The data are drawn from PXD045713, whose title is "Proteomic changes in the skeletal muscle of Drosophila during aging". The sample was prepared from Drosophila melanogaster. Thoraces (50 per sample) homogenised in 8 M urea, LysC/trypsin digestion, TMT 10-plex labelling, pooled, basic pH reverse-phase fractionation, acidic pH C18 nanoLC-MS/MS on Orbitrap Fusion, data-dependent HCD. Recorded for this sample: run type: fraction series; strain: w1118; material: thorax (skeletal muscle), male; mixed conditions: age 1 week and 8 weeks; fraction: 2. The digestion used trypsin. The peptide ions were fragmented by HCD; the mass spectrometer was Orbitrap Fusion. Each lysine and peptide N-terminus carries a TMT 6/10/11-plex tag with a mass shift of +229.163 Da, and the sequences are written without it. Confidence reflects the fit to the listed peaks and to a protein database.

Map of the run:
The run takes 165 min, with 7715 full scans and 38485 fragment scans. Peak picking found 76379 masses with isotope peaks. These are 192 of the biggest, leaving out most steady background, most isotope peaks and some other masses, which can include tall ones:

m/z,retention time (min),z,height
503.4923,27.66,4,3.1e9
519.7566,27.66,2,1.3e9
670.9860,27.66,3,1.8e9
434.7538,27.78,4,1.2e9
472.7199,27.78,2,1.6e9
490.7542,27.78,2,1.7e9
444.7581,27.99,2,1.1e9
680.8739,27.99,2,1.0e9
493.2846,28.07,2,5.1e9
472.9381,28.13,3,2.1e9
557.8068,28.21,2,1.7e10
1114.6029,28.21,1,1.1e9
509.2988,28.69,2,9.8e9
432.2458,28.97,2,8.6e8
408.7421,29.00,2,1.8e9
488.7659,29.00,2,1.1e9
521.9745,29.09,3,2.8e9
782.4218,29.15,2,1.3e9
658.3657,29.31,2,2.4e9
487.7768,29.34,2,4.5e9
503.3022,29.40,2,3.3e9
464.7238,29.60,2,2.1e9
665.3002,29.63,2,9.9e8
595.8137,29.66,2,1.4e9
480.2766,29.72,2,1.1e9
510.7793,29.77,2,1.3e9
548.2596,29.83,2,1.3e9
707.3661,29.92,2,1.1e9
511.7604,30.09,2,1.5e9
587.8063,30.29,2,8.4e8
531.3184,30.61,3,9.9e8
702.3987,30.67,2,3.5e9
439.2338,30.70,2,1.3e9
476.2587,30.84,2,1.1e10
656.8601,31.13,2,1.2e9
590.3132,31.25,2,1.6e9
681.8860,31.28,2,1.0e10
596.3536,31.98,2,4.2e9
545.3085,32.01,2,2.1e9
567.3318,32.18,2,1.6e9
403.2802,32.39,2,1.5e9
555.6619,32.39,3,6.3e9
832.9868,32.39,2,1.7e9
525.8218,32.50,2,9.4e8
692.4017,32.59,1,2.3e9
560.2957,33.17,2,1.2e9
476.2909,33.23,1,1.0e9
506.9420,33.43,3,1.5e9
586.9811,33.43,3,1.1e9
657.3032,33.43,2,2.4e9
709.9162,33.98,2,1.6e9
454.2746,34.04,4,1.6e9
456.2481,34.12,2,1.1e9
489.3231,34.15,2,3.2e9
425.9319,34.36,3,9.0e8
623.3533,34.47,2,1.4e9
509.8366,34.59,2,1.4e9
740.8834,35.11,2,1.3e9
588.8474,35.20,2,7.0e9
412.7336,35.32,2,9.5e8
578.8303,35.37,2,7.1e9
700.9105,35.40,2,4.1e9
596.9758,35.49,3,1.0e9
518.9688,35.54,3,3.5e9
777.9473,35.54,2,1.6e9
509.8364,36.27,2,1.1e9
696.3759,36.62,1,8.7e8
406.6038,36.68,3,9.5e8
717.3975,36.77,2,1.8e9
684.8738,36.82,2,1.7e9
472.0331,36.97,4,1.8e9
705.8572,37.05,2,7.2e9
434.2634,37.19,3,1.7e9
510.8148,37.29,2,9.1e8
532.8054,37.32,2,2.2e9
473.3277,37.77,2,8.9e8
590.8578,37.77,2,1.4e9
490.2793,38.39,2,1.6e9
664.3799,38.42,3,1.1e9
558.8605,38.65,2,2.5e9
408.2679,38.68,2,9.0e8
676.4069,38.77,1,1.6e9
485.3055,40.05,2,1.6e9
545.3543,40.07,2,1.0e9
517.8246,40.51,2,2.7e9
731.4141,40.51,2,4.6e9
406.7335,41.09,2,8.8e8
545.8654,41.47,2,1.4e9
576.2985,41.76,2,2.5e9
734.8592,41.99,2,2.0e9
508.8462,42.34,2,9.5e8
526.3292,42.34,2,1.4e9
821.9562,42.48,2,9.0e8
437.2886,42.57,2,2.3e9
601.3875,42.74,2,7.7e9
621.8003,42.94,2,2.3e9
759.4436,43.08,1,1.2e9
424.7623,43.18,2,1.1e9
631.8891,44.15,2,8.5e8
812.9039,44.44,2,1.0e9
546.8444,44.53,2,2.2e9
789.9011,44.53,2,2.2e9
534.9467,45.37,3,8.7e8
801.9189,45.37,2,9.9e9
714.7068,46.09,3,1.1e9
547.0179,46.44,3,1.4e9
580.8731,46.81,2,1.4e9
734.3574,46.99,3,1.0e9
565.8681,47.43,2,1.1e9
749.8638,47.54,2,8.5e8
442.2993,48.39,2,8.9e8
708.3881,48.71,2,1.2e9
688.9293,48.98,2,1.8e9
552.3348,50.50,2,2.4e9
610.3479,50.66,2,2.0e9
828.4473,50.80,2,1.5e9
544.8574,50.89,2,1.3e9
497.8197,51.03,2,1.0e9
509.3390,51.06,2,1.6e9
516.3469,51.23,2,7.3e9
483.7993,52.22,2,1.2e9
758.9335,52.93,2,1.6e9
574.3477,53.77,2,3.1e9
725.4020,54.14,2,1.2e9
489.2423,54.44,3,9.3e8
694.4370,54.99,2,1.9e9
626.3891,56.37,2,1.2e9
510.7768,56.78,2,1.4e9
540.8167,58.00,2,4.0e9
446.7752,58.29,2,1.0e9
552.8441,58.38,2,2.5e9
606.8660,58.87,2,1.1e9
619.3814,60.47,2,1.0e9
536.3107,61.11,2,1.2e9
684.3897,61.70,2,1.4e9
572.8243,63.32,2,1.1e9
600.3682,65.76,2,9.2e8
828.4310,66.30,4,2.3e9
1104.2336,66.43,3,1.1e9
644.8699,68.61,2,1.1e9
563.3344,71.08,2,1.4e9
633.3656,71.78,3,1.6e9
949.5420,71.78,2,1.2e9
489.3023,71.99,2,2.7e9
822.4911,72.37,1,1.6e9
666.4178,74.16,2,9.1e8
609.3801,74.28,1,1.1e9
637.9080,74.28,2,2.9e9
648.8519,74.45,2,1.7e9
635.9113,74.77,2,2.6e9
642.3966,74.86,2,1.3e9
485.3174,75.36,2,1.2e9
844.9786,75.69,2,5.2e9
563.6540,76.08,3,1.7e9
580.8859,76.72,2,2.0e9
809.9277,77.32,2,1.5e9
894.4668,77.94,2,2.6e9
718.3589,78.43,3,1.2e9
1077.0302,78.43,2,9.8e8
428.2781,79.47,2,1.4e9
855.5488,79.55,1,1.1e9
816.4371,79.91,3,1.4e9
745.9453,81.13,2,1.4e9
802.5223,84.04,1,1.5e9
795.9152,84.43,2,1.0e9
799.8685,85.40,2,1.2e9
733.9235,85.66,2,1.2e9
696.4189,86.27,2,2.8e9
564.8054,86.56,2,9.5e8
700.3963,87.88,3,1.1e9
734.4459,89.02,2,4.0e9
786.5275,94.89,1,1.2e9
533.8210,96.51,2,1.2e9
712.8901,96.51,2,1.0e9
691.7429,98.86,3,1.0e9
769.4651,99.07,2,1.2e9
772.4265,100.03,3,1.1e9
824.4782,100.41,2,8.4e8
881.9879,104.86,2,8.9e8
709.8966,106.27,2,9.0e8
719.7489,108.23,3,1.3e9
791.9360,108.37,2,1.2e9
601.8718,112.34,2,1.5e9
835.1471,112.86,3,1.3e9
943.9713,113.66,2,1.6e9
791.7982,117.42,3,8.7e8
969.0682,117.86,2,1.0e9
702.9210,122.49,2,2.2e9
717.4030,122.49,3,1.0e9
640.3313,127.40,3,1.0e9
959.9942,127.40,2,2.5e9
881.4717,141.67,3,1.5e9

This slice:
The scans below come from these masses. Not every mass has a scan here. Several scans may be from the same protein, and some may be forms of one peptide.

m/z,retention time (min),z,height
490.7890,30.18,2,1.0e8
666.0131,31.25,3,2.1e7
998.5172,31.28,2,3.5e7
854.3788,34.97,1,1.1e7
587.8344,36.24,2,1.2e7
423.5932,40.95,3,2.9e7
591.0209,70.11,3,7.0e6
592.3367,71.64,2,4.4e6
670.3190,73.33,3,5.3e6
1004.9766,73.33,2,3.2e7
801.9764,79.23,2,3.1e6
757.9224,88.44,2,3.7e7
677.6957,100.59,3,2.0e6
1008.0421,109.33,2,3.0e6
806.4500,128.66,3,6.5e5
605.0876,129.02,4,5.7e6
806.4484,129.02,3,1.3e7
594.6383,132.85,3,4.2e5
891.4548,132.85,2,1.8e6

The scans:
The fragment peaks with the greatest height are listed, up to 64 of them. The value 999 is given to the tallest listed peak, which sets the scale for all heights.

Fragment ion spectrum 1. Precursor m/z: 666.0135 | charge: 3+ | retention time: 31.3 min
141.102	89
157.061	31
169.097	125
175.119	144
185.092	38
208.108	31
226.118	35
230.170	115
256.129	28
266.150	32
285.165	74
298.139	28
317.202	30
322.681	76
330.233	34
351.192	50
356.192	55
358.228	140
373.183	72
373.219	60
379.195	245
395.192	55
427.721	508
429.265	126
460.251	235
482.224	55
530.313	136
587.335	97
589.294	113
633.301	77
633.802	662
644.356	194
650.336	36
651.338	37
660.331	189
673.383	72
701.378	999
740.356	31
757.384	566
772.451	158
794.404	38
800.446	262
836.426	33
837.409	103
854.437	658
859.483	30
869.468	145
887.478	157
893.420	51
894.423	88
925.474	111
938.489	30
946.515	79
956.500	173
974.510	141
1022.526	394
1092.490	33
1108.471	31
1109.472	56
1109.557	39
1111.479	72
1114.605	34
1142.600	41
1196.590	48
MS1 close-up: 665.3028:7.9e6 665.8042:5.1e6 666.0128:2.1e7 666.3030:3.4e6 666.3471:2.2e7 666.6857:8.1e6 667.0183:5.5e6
Annotation: 141.102 -> internal PA-CO | 169.097 -> internal PA | 175.119 -> y1 | 185.092 -> internal SP | 230.170 -> whole tag | 256.129 -> internal SPA | 266.150 -> internal PAP | 298.139 -> internal PAE | 330.233 -> a1 | 356.192 -> y3-NH3 | 358.228 -> b1 | 373.219 -> y3 | 379.195 -> y7²⁺ | 395.192 -> internal PPAE | 427.721 -> y8²⁺ | 429.265 -> b2 | 460.251 -> y4 | 482.224 -> internal PPAES | 530.313 -> b3 | 587.335 -> b4 | 589.294 -> y5 | 644.356 -> b5 | 660.331 -> y6 | 673.383 -> a6 | 701.378 -> b6 | 740.356 -> y7-NH3 | 757.384 -> y7 | 772.451 -> a7 | 800.446 -> b7 | 836.426 -> y8-H2O | 837.409 -> y8-NH3 | 854.437 -> y8 | 859.483 -> a8 | 869.468 -> b8-H2O | 887.478 -> b8 | 925.474 -> y9 | 946.515 -> a9 | 956.500 -> b9-H2O | 974.510 -> b9 | 1022.526 -> y10 | 1109.557 -> y11 | 1114.605 -> a11 | 1142.600 -> b11 | 1196.590 -> y12
Proposed sequence: QATGGGVSSPAPPAESPTR
Confidence in the match: 0.99

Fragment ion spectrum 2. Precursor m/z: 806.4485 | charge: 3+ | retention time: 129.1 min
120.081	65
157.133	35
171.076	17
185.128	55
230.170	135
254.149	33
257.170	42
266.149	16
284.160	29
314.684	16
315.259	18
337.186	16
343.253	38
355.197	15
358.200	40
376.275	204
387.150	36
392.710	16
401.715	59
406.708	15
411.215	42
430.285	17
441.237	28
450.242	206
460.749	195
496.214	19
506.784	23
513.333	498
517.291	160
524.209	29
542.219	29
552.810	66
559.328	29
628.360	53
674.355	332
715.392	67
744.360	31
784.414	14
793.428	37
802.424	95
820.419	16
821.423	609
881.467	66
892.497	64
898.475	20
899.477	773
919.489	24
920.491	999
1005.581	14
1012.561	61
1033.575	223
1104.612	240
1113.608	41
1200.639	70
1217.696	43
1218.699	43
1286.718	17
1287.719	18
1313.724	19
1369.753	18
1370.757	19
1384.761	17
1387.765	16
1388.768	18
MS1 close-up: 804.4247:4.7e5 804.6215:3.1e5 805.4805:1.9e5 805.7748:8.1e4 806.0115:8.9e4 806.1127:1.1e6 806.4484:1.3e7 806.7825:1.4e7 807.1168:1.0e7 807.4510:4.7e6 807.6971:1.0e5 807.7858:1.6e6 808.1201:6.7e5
Annotation: 120.081 -> immonium F | 157.133 -> internal IA-CO | 185.128 -> internal IA | 230.170 -> whole tag | 257.170 -> y2²⁺ | 314.684 -> y3²⁺ | 315.259 -> a1 | 343.253 -> b1 | 358.200 -> y4²⁺ | 376.275 -> y1 | 387.150 -> internal PSSD | 392.710 -> y5-H2O²⁺ | 401.715 -> y5²⁺ | 430.285 -> b2 | 441.237 -> y6-H2O²⁺ | 450.242 -> y6²⁺ | 506.784 -> y7²⁺ | 513.333 -> y2 | 524.209 -> internal PSSDH | 559.328 -> b3 | 628.360 -> y3 | 674.355 -> b4 | 715.392 -> y4 | 784.414 -> y5-H2O | 793.428 -> a5 | 802.424 -> y5 | 821.423 -> b5 | 881.467 -> y6-H2O | 892.497 -> a6 | 899.477 -> y6 | 920.491 -> b6 | 1005.581 -> a7 | 1012.561 -> y7 | 1033.575 -> b7 | 1104.612 -> b8 | 1113.608 -> y8 | 1200.639 -> y9 | 1217.696 -> b9 | 1218.699 -> b9 M+1 | 1286.718 -> b10-H2O | 1287.719 -> b10-H2O M+1 | 1313.724 -> y10 | 1384.761 -> y11 | 1387.765 -> b11-H2O | 1388.768 -> b11-H2O M+1
Proposed sequence: ISEDFVIALSTLPSSDHK
Confidence in the match: 0.99

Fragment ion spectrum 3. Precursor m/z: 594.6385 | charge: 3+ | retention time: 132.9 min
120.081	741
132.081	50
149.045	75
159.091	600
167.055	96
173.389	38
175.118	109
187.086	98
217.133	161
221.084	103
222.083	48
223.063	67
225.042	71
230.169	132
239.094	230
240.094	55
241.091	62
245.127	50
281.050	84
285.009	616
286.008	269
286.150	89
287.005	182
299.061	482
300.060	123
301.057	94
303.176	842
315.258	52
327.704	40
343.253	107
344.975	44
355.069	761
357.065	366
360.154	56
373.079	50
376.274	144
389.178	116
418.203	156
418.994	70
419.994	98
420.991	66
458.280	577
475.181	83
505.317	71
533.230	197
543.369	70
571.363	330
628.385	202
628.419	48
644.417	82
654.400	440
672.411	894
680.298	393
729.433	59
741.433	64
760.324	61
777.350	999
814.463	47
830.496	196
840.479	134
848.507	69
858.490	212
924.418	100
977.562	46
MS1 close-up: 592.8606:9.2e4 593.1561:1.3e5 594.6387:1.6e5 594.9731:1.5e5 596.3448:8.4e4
Annotation: 120.081 -> immonium F | 159.091 -> immonium W | 175.118 -> y1 | 217.133 -> internal FP-CO | 230.169 -> whole tag | 245.127 -> internal FP | 286.150 -> y2-NH3 | 303.176 -> y2 | 315.258 -> a1 | 343.253 -> b1 | 360.154 -> internal PFD | 389.178 -> y6²⁺ | 418.203 -> y3 | 458.280 -> b2 | 475.181 -> internal PFDD | 533.230 -> y4 | 543.369 -> a3 | 571.363 -> b3 | 644.417 -> a4 | 654.400 -> b4-H2O | 672.411 -> b4 | 680.298 -> y5 | 760.324 -> y6-NH3 | 777.350 -> y6 | 830.496 -> a5 | 840.479 -> b5-H2O | 858.490 -> b5 | 924.418 -> y7
Proposed sequence: IDITWFPFDDQR
Confidence in the match: 0.99

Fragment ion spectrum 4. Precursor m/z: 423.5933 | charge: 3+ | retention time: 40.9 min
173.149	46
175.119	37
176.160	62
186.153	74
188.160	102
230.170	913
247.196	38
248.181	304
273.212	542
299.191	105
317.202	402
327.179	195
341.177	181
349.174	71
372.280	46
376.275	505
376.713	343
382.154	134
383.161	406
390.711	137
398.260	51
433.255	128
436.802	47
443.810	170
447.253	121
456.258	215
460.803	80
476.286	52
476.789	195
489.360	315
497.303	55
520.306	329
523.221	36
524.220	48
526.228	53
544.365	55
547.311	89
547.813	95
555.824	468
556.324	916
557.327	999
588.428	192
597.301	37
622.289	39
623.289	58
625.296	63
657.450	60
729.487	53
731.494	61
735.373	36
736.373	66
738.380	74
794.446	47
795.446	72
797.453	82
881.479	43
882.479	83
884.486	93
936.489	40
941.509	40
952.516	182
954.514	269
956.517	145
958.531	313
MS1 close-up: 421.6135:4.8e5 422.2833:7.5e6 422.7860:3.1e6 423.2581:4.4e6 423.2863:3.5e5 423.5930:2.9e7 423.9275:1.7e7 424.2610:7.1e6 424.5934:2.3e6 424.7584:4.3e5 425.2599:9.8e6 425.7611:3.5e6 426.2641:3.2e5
Annotation: no assignments
Proposed sequence: no reliable match

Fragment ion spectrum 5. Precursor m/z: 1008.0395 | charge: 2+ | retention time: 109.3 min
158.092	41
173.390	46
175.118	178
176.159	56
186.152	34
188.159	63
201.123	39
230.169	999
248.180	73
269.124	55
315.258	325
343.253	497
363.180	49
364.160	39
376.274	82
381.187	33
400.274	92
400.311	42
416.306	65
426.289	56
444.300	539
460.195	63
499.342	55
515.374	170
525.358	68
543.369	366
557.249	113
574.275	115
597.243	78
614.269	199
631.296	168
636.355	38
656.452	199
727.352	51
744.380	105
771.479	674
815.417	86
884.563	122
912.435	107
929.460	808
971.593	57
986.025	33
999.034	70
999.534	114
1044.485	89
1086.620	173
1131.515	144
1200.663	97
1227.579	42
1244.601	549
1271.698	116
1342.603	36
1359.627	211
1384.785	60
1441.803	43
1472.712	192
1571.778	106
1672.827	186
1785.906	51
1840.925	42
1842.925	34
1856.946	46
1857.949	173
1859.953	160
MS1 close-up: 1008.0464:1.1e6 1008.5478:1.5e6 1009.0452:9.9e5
Annotation: 158.092 -> y1-NH3 | 175.118 -> y1 | 201.123 -> internal TV | 230.169 -> whole tag | 269.124 -> internal GPN | 315.258 -> a1 | 343.253 -> b1 | 363.180 -> y3 | 416.306 -> a2 | 426.289 -> b2-H2O | 444.300 -> b2 | 460.195 -> y4-NH3 | 515.374 -> a3 | 525.358 -> b3-H2O | 543.369 -> b3 | 557.249 -> y5-NH3 | 574.275 -> y5 | 614.269 -> y6-NH3 | 631.296 -> y6 | 656.452 -> b4 | 727.352 -> y7-NH3 | 744.380 -> y7 | 771.479 -> b5 | 815.417 -> y8 | 884.563 -> b6 | 912.435 -> y9-NH3 | 929.460 -> y9 | 971.593 -> b7 | 999.034 -> parent-H2O²⁺ | 999.534 -> parent-NH3²⁺ | 1044.485 -> y10 | 1086.620 -> b8 | 1131.515 -> y11 | 1200.663 -> b9 | 1227.579 -> y12-NH3 | 1244.601 -> y12 | 1271.698 -> b10 | 1342.603 -> y13-NH3 | 1359.627 -> y13 | 1384.785 -> b11 | 1441.803 -> b12 | 1472.712 -> y14 | 1571.778 -> y15 | 1672.827 -> y16
Proposed sequence: LTVLDLSDNALGPNGMR
Confidence in the match: 0.99

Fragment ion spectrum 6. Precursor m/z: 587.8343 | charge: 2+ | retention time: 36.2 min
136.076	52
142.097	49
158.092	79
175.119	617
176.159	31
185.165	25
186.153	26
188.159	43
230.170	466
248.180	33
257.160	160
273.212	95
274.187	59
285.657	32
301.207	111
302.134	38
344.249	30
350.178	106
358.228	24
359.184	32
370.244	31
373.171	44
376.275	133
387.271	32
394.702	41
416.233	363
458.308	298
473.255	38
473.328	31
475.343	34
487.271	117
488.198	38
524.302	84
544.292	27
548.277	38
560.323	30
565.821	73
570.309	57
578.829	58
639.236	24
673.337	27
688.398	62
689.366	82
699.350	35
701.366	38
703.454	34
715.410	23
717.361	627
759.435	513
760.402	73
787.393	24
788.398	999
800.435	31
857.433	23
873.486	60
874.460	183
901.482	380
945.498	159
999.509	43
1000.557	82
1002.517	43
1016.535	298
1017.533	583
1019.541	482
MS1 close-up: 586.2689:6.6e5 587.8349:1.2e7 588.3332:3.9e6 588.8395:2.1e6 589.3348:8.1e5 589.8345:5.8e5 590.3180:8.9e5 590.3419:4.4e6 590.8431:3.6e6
Annotation: 158.092 -> y1-NH3 | 175.119 -> y1 | 230.170 -> whole tag | 257.160 -> y2-NH3 | 273.212 -> a1 | 274.187 -> y2 | 301.207 -> b1 | 302.134 -> internal ATE | 370.244 -> y3-NH3 | 373.171 -> internal ATEA | 387.271 -> y3 | 416.233 -> b2 | 458.308 -> y4 | 487.271 -> b3 | 570.309 -> b4-H2O | 578.829 -> parent-H2O²⁺ | 688.398 -> y6 | 689.366 -> a5 | 699.350 -> b5-H2O | 717.361 -> b5 | 759.435 -> y7 | 760.402 -> a6 | 788.398 -> b6 | 857.433 -> y8-NH3 | 873.486 -> a7 | 874.460 -> y8 | 901.482 -> b7 | 1000.557 -> b8
Proposed sequence: ADATEAIVR
Confidence in the match: 0.99

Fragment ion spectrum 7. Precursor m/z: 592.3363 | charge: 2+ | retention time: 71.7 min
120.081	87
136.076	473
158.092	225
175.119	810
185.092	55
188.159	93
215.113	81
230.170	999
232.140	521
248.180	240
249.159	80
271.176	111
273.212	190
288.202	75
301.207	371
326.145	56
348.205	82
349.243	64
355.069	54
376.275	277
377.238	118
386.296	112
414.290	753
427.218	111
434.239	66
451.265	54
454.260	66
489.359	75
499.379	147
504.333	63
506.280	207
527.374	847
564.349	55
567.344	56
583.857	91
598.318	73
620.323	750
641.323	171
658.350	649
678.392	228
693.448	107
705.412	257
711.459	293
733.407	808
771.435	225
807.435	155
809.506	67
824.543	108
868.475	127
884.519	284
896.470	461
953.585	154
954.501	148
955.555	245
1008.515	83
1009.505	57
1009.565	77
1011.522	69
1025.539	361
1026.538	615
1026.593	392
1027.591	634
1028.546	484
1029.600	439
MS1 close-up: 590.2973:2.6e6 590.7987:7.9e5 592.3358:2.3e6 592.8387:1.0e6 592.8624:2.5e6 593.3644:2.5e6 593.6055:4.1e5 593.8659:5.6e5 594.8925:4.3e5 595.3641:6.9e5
Annotation: 120.081 -> immonium F | 136.076 -> immonium Y | 158.092 -> y1-NH3 | 175.119 -> y1 | 230.170 -> whole tag | 271.176 -> y2-NH3 | 288.202 -> y2 | 349.243 -> a1 | 377.238 -> b1 | 434.239 -> y3-NH3 | 451.265 -> y3 | 506.280 -> b2 | 564.349 -> y4 | 620.323 -> b3 | 678.392 -> y5 | 705.412 -> a4 | 733.407 -> b4 | 807.435 -> y6 | 868.475 -> a5 | 896.470 -> b5
Proposed sequence: FENLYIR
Confidence in the match: 0.99
Likely interfering peptide: ALIPSLEGR [z=2] - 232.140 -> y2 | 414.290 -> b2 | 527.374 -> b3 | 658.350 -> y6 | 711.459 -> b5 | 771.435 -> y7 | 824.543 -> b6 | 884.519 -> y8 | 953.585 -> b7

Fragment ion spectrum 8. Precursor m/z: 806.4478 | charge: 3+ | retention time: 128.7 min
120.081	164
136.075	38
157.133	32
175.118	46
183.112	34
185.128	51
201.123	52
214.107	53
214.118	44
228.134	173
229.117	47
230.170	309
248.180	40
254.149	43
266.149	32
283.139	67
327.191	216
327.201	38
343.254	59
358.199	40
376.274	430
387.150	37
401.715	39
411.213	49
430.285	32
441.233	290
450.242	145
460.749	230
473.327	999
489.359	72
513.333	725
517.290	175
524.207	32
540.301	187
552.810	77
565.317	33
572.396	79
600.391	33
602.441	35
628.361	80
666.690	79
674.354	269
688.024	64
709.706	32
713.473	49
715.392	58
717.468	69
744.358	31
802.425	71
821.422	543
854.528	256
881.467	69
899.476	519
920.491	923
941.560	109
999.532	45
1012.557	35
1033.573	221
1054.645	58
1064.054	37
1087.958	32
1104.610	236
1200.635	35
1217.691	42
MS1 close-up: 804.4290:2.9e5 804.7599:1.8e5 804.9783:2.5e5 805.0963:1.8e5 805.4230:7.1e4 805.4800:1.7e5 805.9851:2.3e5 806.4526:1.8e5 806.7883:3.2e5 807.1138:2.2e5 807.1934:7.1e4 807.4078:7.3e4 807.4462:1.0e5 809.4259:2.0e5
The same precursor as scan 2 and at about the same time. The peaks in common include scan 2's y4, y4²⁺, y5, y5²⁺, y6, y6²⁺, y7 and y9.
Annotation: 120.081 -> immonium F | 157.133 -> internal IA-CO | 183.112 -> internal LS-H2O | 185.128 -> internal IA | 201.123 -> internal LS | 230.170 -> whole tag | 343.254 -> b1 | 358.199 -> y4²⁺ | 376.274 -> y1 | 387.150 -> internal PSSD | 401.715 -> y5²⁺ | 430.285 -> b2 | 441.233 -> y6-H2O²⁺ | 450.242 -> y6²⁺ | 513.333 -> y2 | 524.207 -> internal PSSDH | 628.361 -> y3 | 674.354 -> b4 | 715.392 -> y4 | 802.425 -> y5 | 821.422 -> b5 | 881.467 -> y6-H2O | 899.476 -> y6 | 920.491 -> b6 | 1012.557 -> y7 | 1033.573 -> b7 | 1104.610 -> b8 | 1200.635 -> y9 | 1217.691 -> b9
Proposed sequence: ISEDFVIALSTLPSSDHK
Confidence in the match: 0.99

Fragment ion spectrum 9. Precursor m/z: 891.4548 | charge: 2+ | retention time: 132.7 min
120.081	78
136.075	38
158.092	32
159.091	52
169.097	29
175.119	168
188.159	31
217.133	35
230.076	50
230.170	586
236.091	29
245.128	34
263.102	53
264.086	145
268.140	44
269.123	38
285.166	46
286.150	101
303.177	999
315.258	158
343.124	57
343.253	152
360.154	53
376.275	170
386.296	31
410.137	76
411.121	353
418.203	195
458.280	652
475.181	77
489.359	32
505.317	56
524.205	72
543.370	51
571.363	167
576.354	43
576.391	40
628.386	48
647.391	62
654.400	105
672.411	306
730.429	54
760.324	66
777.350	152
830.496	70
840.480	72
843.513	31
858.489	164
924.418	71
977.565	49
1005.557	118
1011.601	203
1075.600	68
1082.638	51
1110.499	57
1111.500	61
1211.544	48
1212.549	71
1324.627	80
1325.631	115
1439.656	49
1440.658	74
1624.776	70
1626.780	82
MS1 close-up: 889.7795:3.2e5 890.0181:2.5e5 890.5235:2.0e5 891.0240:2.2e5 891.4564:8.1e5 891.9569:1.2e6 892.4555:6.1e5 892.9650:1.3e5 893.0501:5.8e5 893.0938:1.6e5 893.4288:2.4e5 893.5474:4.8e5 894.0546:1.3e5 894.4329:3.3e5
The same neutral mass as scan 3, at another charge and at about the same time. The peaks in common include scan 3's b3, b4, b5, y1, y2, y3, y6 and y7.
Annotation: 120.081 -> immonium F | 158.092 -> y1-NH3 | 159.091 -> immonium W | 175.119 -> y1 | 217.133 -> internal FP-CO | 230.170 -> whole tag | 245.128 -> internal FP | 263.102 -> internal FD | 285.166 -> y2-H2O | 286.150 -> y2-NH3 | 303.177 -> y2 | 315.258 -> a1 | 343.253 -> b1 | 360.154 -> internal PFD | 418.203 -> y3 | 458.280 -> b2 | 475.181 -> internal PFDD | 543.370 -> a3 | 571.363 -> b3 | 654.400 -> b4-H2O | 672.411 -> b4 | 760.324 -> y6-NH3 | 777.350 -> y6 | 830.496 -> a5 | 840.480 -> b5-H2O | 858.489 -> b5 | 924.418 -> y7 | 977.565 -> a6 | 1005.557 -> b6 | 1110.499 -> y8 | 1111.500 -> y8 M+1 | 1211.544 -> y9 | 1212.549 -> y9 M+1 | 1324.627 -> y10 | 1325.631 -> y10 M+1 | 1439.656 -> y11 | 1440.658 -> y11 M+1
Proposed sequence: IDITWFPFDDQR
Confidence in the match: 0.99

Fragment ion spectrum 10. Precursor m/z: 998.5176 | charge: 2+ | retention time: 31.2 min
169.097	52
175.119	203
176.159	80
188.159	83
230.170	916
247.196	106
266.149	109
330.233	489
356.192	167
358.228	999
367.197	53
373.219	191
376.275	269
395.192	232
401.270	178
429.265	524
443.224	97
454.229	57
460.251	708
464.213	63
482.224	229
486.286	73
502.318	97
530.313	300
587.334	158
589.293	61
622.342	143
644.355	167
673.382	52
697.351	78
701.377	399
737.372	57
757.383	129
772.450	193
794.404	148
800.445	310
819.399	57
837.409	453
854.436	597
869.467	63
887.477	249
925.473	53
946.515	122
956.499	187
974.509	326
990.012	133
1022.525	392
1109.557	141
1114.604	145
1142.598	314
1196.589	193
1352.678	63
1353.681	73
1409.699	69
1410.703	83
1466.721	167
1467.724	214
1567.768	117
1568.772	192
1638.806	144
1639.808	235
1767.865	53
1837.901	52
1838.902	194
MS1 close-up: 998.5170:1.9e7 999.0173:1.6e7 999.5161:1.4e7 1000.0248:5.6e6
The same neutral mass as scan 1, in a different charge state and at about the same time. The peaks in common include that scan's y4, y5, y7, y8, y9, y10, y11 and y12.
Annotation: 169.097 -> internal PA | 175.119 -> y1 | 230.170 -> whole tag | 266.149 -> internal PAP | 330.233 -> a1 | 356.192 -> y3-NH3 | 358.228 -> b1 | 373.219 -> y3 | 395.192 -> internal PPAE | 401.270 -> a2 | 429.265 -> b2 | 443.224 -> y4-NH3 | 460.251 -> y4 | 482.224 -> internal PPAES | 502.318 -> a3 | 530.313 -> b3 | 587.334 -> b4 | 589.293 -> y5 | 644.355 -> b5 | 673.382 -> a6 | 701.377 -> b6 | 757.383 -> y7 | 772.450 -> a7 | 800.445 -> b7 | 837.409 -> y8-NH3 | 854.436 -> y8 | 869.467 -> b8-H2O | 887.477 -> b8 | 925.473 -> y9 | 946.515 -> a9 | 956.499 -> b9-H2O | 974.509 -> b9 | 990.012 -> parent-NH3²⁺ | 1022.525 -> y10 | 1109.557 -> y11 | 1114.604 -> a11 | 1142.598 -> b11 | 1196.589 -> y12 | 1352.678 -> y14 | 1353.681 -> y14 M+1 | 1409.699 -> y15 | 1410.703 -> y15 M+1 | 1466.721 -> y16 | 1467.724 -> y16 M+1 | 1567.768 -> y17 | 1568.772 -> y17 M+1 | 1638.806 -> y18 | 1639.808 -> y18 M+1
Proposed sequence: QATGGGVSSPAPPAESPTR
Confidence in the match: 0.99

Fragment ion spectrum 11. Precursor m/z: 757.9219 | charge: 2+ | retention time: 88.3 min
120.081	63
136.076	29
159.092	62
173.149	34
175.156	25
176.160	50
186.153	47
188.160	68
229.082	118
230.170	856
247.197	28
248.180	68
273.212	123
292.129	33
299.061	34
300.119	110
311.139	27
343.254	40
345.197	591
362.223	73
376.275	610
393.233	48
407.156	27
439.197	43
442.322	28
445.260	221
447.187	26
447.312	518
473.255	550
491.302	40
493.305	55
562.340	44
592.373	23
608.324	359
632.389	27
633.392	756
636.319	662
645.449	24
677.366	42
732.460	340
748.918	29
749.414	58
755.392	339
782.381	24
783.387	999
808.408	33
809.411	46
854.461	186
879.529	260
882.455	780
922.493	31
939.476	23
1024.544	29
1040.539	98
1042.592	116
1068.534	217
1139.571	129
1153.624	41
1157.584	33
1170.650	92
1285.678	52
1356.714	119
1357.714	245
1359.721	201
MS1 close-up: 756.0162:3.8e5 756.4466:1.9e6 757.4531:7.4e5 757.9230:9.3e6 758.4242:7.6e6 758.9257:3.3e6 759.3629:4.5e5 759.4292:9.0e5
Annotation: 120.081 -> immonium F | 136.076 -> immonium Y | 159.092 -> immonium W | 230.170 -> whole tag | 292.129 -> internal QY | 311.139 -> internal YF | 345.197 -> b1 | 376.275 -> y1 | 439.197 -> internal QYF | 445.260 -> a2 | 447.312 -> y2 | 473.255 -> b2 | 608.324 -> a3 | 633.392 -> y3 | 636.319 -> b3 | 732.460 -> y4 | 748.918 -> parent-H2O²⁺ | 749.414 -> parent-NH3²⁺ | 755.392 -> a4 | 783.387 -> b4 | 854.461 -> a5 | 879.529 -> y5 | 882.455 -> b5 | 1040.539 -> a6 | 1042.592 -> y6 | 1068.534 -> b6 | 1139.571 -> b7 | 1153.624 -> y7-NH3 | 1170.650 -> y7
Proposed sequence: DQYFVWAK
Confidence in the match: 0.99

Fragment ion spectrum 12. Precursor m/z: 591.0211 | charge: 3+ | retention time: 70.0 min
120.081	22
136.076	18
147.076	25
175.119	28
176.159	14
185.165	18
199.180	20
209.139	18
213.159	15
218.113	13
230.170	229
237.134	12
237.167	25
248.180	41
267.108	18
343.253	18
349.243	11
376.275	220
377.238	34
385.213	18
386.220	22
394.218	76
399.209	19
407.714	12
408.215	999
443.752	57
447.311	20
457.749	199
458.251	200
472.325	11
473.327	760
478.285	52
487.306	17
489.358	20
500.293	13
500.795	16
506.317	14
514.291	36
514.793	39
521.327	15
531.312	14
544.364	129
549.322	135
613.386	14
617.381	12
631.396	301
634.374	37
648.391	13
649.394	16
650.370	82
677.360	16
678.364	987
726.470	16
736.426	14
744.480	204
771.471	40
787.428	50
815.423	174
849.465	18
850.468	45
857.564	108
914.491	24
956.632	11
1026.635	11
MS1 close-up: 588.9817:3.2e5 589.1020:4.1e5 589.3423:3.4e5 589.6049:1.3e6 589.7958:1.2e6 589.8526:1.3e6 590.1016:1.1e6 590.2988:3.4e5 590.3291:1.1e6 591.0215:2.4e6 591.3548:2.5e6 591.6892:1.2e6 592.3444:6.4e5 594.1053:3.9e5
Annotation: 120.081 -> immonium F | 185.165 -> internal VI-CO | 209.139 -> internal HV-CO | 213.159 -> internal VI | 230.170 -> whole tag | 237.134 -> internal HV | 237.167 -> y2²⁺ | 267.108 -> internal EH | 349.243 -> a1 | 376.275 -> y1 | 377.238 -> b1 | 399.209 -> b5-H2O²⁺ | 408.215 -> b5²⁺ | 457.749 -> b6²⁺ | 458.251 -> b6²⁺ M+1 | 473.327 -> y2 | 478.285 -> b2 | 514.291 -> b7²⁺ | 514.793 -> b7²⁺ M+1 | 521.327 -> a3 | 531.312 -> b3-H2O | 544.364 -> y3 | 549.322 -> b3 | 613.386 -> y4-H2O | 631.396 -> y4 | 650.370 -> a4 | 678.364 -> b4 | 726.470 -> y5-H2O | 744.480 -> y5 | 787.428 -> a5 | 815.423 -> b5 | 857.564 -> y6 | 914.491 -> b6 | 956.632 -> y7
Proposed sequence: FTAEHVIISAPK
Confidence in the match: 0.99

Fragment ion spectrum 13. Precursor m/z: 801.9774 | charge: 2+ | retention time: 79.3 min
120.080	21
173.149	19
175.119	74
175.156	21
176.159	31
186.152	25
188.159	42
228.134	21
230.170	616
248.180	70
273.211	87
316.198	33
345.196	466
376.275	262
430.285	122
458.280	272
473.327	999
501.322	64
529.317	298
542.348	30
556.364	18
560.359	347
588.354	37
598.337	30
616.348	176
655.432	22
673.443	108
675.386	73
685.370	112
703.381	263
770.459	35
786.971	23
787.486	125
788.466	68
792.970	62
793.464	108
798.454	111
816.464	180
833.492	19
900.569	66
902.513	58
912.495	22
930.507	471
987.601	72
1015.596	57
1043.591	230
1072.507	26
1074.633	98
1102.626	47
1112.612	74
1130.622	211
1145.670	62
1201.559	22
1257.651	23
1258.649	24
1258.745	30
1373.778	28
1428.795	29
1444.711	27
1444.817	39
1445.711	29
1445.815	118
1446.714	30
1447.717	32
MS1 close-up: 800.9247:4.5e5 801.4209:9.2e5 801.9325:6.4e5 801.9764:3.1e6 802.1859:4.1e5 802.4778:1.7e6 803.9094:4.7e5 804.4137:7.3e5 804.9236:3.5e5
Annotation: 228.134 -> internal LN | 230.170 -> whole tag | 345.196 -> b1 | 376.275 -> y1 | 430.285 -> a2 | 458.280 -> b2 | 473.327 -> y2 | 501.322 -> a3 | 529.317 -> b3 | 542.348 -> y3-H2O | 560.359 -> y3 | 588.354 -> a4 | 598.337 -> b4-H2O | 616.348 -> b4 | 655.432 -> y4-H2O | 673.443 -> y4 | 675.386 -> a5 | 685.370 -> b5-H2O | 703.381 -> b5 | 770.459 -> y5-NH3 | 787.486 -> y5 | 788.466 -> a6 | 792.970 -> parent-H2O²⁺ | 793.464 -> parent-NH3²⁺ | 798.454 -> b6-H2O | 816.464 -> b6 | 900.569 -> y6 | 902.513 -> a7 | 912.495 -> b7-H2O | 930.507 -> b7 | 987.601 -> y7 | 1015.596 -> a8 | 1043.591 -> b8 | 1074.633 -> y8 | 1102.626 -> a9 | 1112.612 -> b9-H2O | 1130.622 -> b9 | 1145.670 -> y9 | 1258.745 -> y10
Proposed sequence: DLASSLNLSPK
Confidence in the match: 0.99

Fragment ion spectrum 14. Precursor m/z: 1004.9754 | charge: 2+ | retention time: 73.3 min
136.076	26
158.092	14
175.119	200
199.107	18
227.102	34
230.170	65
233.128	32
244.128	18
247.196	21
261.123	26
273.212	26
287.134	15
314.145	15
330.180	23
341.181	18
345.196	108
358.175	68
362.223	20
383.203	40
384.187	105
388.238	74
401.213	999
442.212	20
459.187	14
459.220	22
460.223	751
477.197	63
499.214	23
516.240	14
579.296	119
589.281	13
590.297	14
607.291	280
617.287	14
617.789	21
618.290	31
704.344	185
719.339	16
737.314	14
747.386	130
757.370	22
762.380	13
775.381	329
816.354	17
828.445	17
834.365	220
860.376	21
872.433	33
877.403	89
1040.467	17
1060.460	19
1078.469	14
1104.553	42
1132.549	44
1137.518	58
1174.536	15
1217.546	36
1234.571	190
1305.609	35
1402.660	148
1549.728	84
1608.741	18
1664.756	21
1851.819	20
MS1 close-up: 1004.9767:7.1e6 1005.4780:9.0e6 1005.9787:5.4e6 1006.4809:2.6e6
Annotation: 136.076 -> immonium Y | 158.092 -> y1-NH3 | 175.119 -> y1 | 199.107 -> internal PE-CO | 227.102 -> internal PE | 230.170 -> whole tag | 233.128 -> internal PY-CO | 261.123 -> internal PY | 287.134 -> y2-NH3 | 345.196 -> b1 | 358.175 -> internal PPY | 383.203 -> y3-H2O | 384.187 -> y3-NH3 | 401.213 -> y3 | 442.212 -> b2-H2O | 460.223 -> b2 | 477.197 -> internal PYTD | 499.214 -> y4-NH3 | 516.240 -> y4 | 579.296 -> a3 | 589.281 -> b3-H2O | 607.291 -> b3 | 617.287 -> y5 | 617.789 -> y10²⁺ | 618.290 -> internal PPYPY | 704.344 -> b4 | 719.339 -> internal PPYPYT | 737.314 -> internal PYPYTD | 747.386 -> a5 | 757.370 -> b5-H2O | 775.381 -> b5 | 860.376 -> y7-NH3 | 872.433 -> b6 | 877.403 -> y7 | 1040.467 -> y8 | 1104.553 -> a8 | 1132.549 -> b8 | 1137.518 -> y9 | 1217.546 -> y10-NH3 | 1234.571 -> y10 | 1305.609 -> y11 | 1402.660 -> y12 | 1549.728 -> y13 | 1608.741 -> b12 | 1664.756 -> y14
Proposed sequence: DDFPAPPYPYTDPER
Confidence in the match: 0.99

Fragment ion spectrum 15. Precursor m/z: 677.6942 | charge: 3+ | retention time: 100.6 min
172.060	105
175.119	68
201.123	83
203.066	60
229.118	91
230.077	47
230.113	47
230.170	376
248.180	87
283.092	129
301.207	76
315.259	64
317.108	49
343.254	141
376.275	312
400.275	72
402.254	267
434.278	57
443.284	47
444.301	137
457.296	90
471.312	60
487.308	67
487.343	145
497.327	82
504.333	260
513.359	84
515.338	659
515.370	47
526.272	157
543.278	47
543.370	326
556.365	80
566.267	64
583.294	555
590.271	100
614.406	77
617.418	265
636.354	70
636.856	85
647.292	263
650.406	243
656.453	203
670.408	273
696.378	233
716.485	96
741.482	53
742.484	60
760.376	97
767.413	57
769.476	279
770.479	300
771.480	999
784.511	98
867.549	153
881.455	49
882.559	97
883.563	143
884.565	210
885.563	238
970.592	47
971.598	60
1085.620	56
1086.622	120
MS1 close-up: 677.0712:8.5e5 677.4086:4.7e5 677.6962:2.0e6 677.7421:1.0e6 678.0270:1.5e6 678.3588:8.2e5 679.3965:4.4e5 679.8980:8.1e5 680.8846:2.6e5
Against scan 5, this peptide measures about 16.00 Da heavier. Shared peaks include scan 5's b2, b3, b4, b5, b6, b7, b8 and y1. Moved by the same mass: scan 5's y5 to 590.271, y6 to 647.292, y7 to 760.376.
Annotation: 175.119 -> y1 | 230.170 -> whole tag | 315.259 -> a1 | 317.108 -> internal SDN | 343.254 -> b1 | 444.301 -> b2 | 515.370 -> a3 | 526.272 -> y5-CH4SO | 543.370 -> b3 | 583.294 -> y6-CH4SO | 590.271 -> y5 | 647.292 -> y6 | 656.453 -> b4 | 696.378 -> y7-CH4SO | 760.376 -> y7 | 767.413 -> y8-CH4SO | 771.480 -> b5 | 881.455 -> y9-CH4SO | 884.565 -> b6 | 885.563 -> b6 M+1 | 971.598 -> b7 | 1086.622 -> b8
Proposed sequence: LTVLDLSDNALGPNGM(+15.99)R
Confidence in the match: 0.99
Likely interfering peptide: LNVNVISDTQVLQK [z=3] - 376.275 -> y1 | 457.296 -> b2 | 504.333 -> y2 | 556.365 -> b3 | 617.418 -> y3 | 670.408 -> b4 | 716.485 -> y4 | 769.476 -> b5 | 882.559 -> b6

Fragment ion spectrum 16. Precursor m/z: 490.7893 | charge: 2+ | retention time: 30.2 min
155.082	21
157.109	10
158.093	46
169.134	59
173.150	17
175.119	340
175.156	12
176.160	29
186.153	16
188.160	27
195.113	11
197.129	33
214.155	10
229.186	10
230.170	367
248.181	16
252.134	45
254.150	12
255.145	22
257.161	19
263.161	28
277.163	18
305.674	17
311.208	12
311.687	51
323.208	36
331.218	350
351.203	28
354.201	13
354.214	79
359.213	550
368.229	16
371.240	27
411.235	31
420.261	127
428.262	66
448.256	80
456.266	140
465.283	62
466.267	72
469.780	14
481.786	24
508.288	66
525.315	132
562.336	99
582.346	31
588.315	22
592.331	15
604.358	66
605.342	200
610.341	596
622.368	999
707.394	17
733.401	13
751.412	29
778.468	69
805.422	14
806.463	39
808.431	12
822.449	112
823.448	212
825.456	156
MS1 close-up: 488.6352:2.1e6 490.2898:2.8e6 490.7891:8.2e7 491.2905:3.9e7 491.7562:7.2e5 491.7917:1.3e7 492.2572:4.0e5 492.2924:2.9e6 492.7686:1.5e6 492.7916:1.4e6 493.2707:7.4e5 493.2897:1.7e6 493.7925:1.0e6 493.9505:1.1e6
Annotation: 155.082 -> internal PG | 157.109 -> y1-H2O | 158.093 -> y1-NH3 | 169.134 -> internal PV-CO | 175.119 -> y1 | 195.113 -> internal PP | 197.129 -> internal PV | 230.170 -> whole tag | 252.134 -> internal PPG | 254.150 -> internal GPV | 257.161 -> y2-NH3 | 263.161 -> y5²⁺ | 311.687 -> y6²⁺ | 331.218 -> a1 | 351.203 -> internal PGPV | 354.214 -> y3-NH3 | 359.213 -> b1 | 371.240 -> y3 | 411.235 -> y4-NH3 | 428.262 -> y4 | 448.256 -> internal PPGPV | 456.266 -> b2 | 481.786 -> parent-H2O²⁺ | 508.288 -> y5-NH3 | 525.315 -> y5 | 582.346 -> a4 | 592.331 -> b4-H2O | 605.342 -> y6-NH3 | 610.341 -> b4 | 622.368 -> y6 | 707.394 -> b5 | 778.468 -> a6 | 806.463 -> b6
Proposed sequence: EPPGPVR
Confidence in the match: 0.99

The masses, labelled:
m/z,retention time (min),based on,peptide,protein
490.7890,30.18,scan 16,EPPGPVR,Nrx-IV
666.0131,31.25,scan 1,QATGGGVSSPAPPAESPTR,Unc-115a
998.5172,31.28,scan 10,QATGGGVSSPAPPAESPTR,Unc-115a
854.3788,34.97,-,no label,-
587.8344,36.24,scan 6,ADATEAIVR,HUWE1
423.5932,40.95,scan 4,no label,-
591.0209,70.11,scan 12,FTAEHVIISAPK,HUWE1
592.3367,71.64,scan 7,FENLYIR,HUWE1
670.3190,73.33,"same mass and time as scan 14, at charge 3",DDFPAPPYPYTDPER,Unc-115a
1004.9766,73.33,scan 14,DDFPAPPYPYTDPER,Unc-115a
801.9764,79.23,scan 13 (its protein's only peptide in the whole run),DLASSLNLSPK,MsrA (rests on one peptide)
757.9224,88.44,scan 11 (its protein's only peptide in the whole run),DQYFVWAK,Mesh1 (rests on one peptide)
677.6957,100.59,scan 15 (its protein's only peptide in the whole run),LTVLDLSDNALGPNGM(+15.99)R,RanGAP (rests on one peptide)
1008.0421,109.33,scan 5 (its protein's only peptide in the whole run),LTVLDLSDNALGPNGMR,RanGAP (rests on one peptide)
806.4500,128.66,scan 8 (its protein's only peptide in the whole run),ISEDFVIALSTLPSSDHK,"Trans-1,2-dihydrobenzene-1,2-diol dehydrogenase (Q9VQB4) (rests on one peptide)"
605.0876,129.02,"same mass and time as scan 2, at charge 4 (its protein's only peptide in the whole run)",ISEDFVIALSTLPSSDHK,"Trans-1,2-dihydrobenzene-1,2-diol dehydrogenase (Q9VQB4) (rests on one peptide)"
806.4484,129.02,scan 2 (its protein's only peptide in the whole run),ISEDFVIALSTLPSSDHK,"Trans-1,2-dihydrobenzene-1,2-diol dehydrogenase (Q9VQB4) (rests on one peptide)"
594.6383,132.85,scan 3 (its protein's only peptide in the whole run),IDITWFPFDDQR,nAChRalpha5 (rests on one peptide)
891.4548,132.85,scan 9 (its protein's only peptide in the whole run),IDITWFPFDDQR,nAChRalpha5 (rests on one peptide)

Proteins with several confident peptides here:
- Scans 1, 10 and 14: 2 peptides of Uncoordinated 115a, isoform B (Unc-115a, E1JIH3). These scans cover residues 167-185 and 520-534 of its 844 residues.
- Scans 6, 7 and 12: 3 peptides of HECT-type E3 ubiquitin transferase (HUWE1, X2JF73). These scans cover residues 793-801, 1455-1461 and 4441-4452 of its 5151 residues.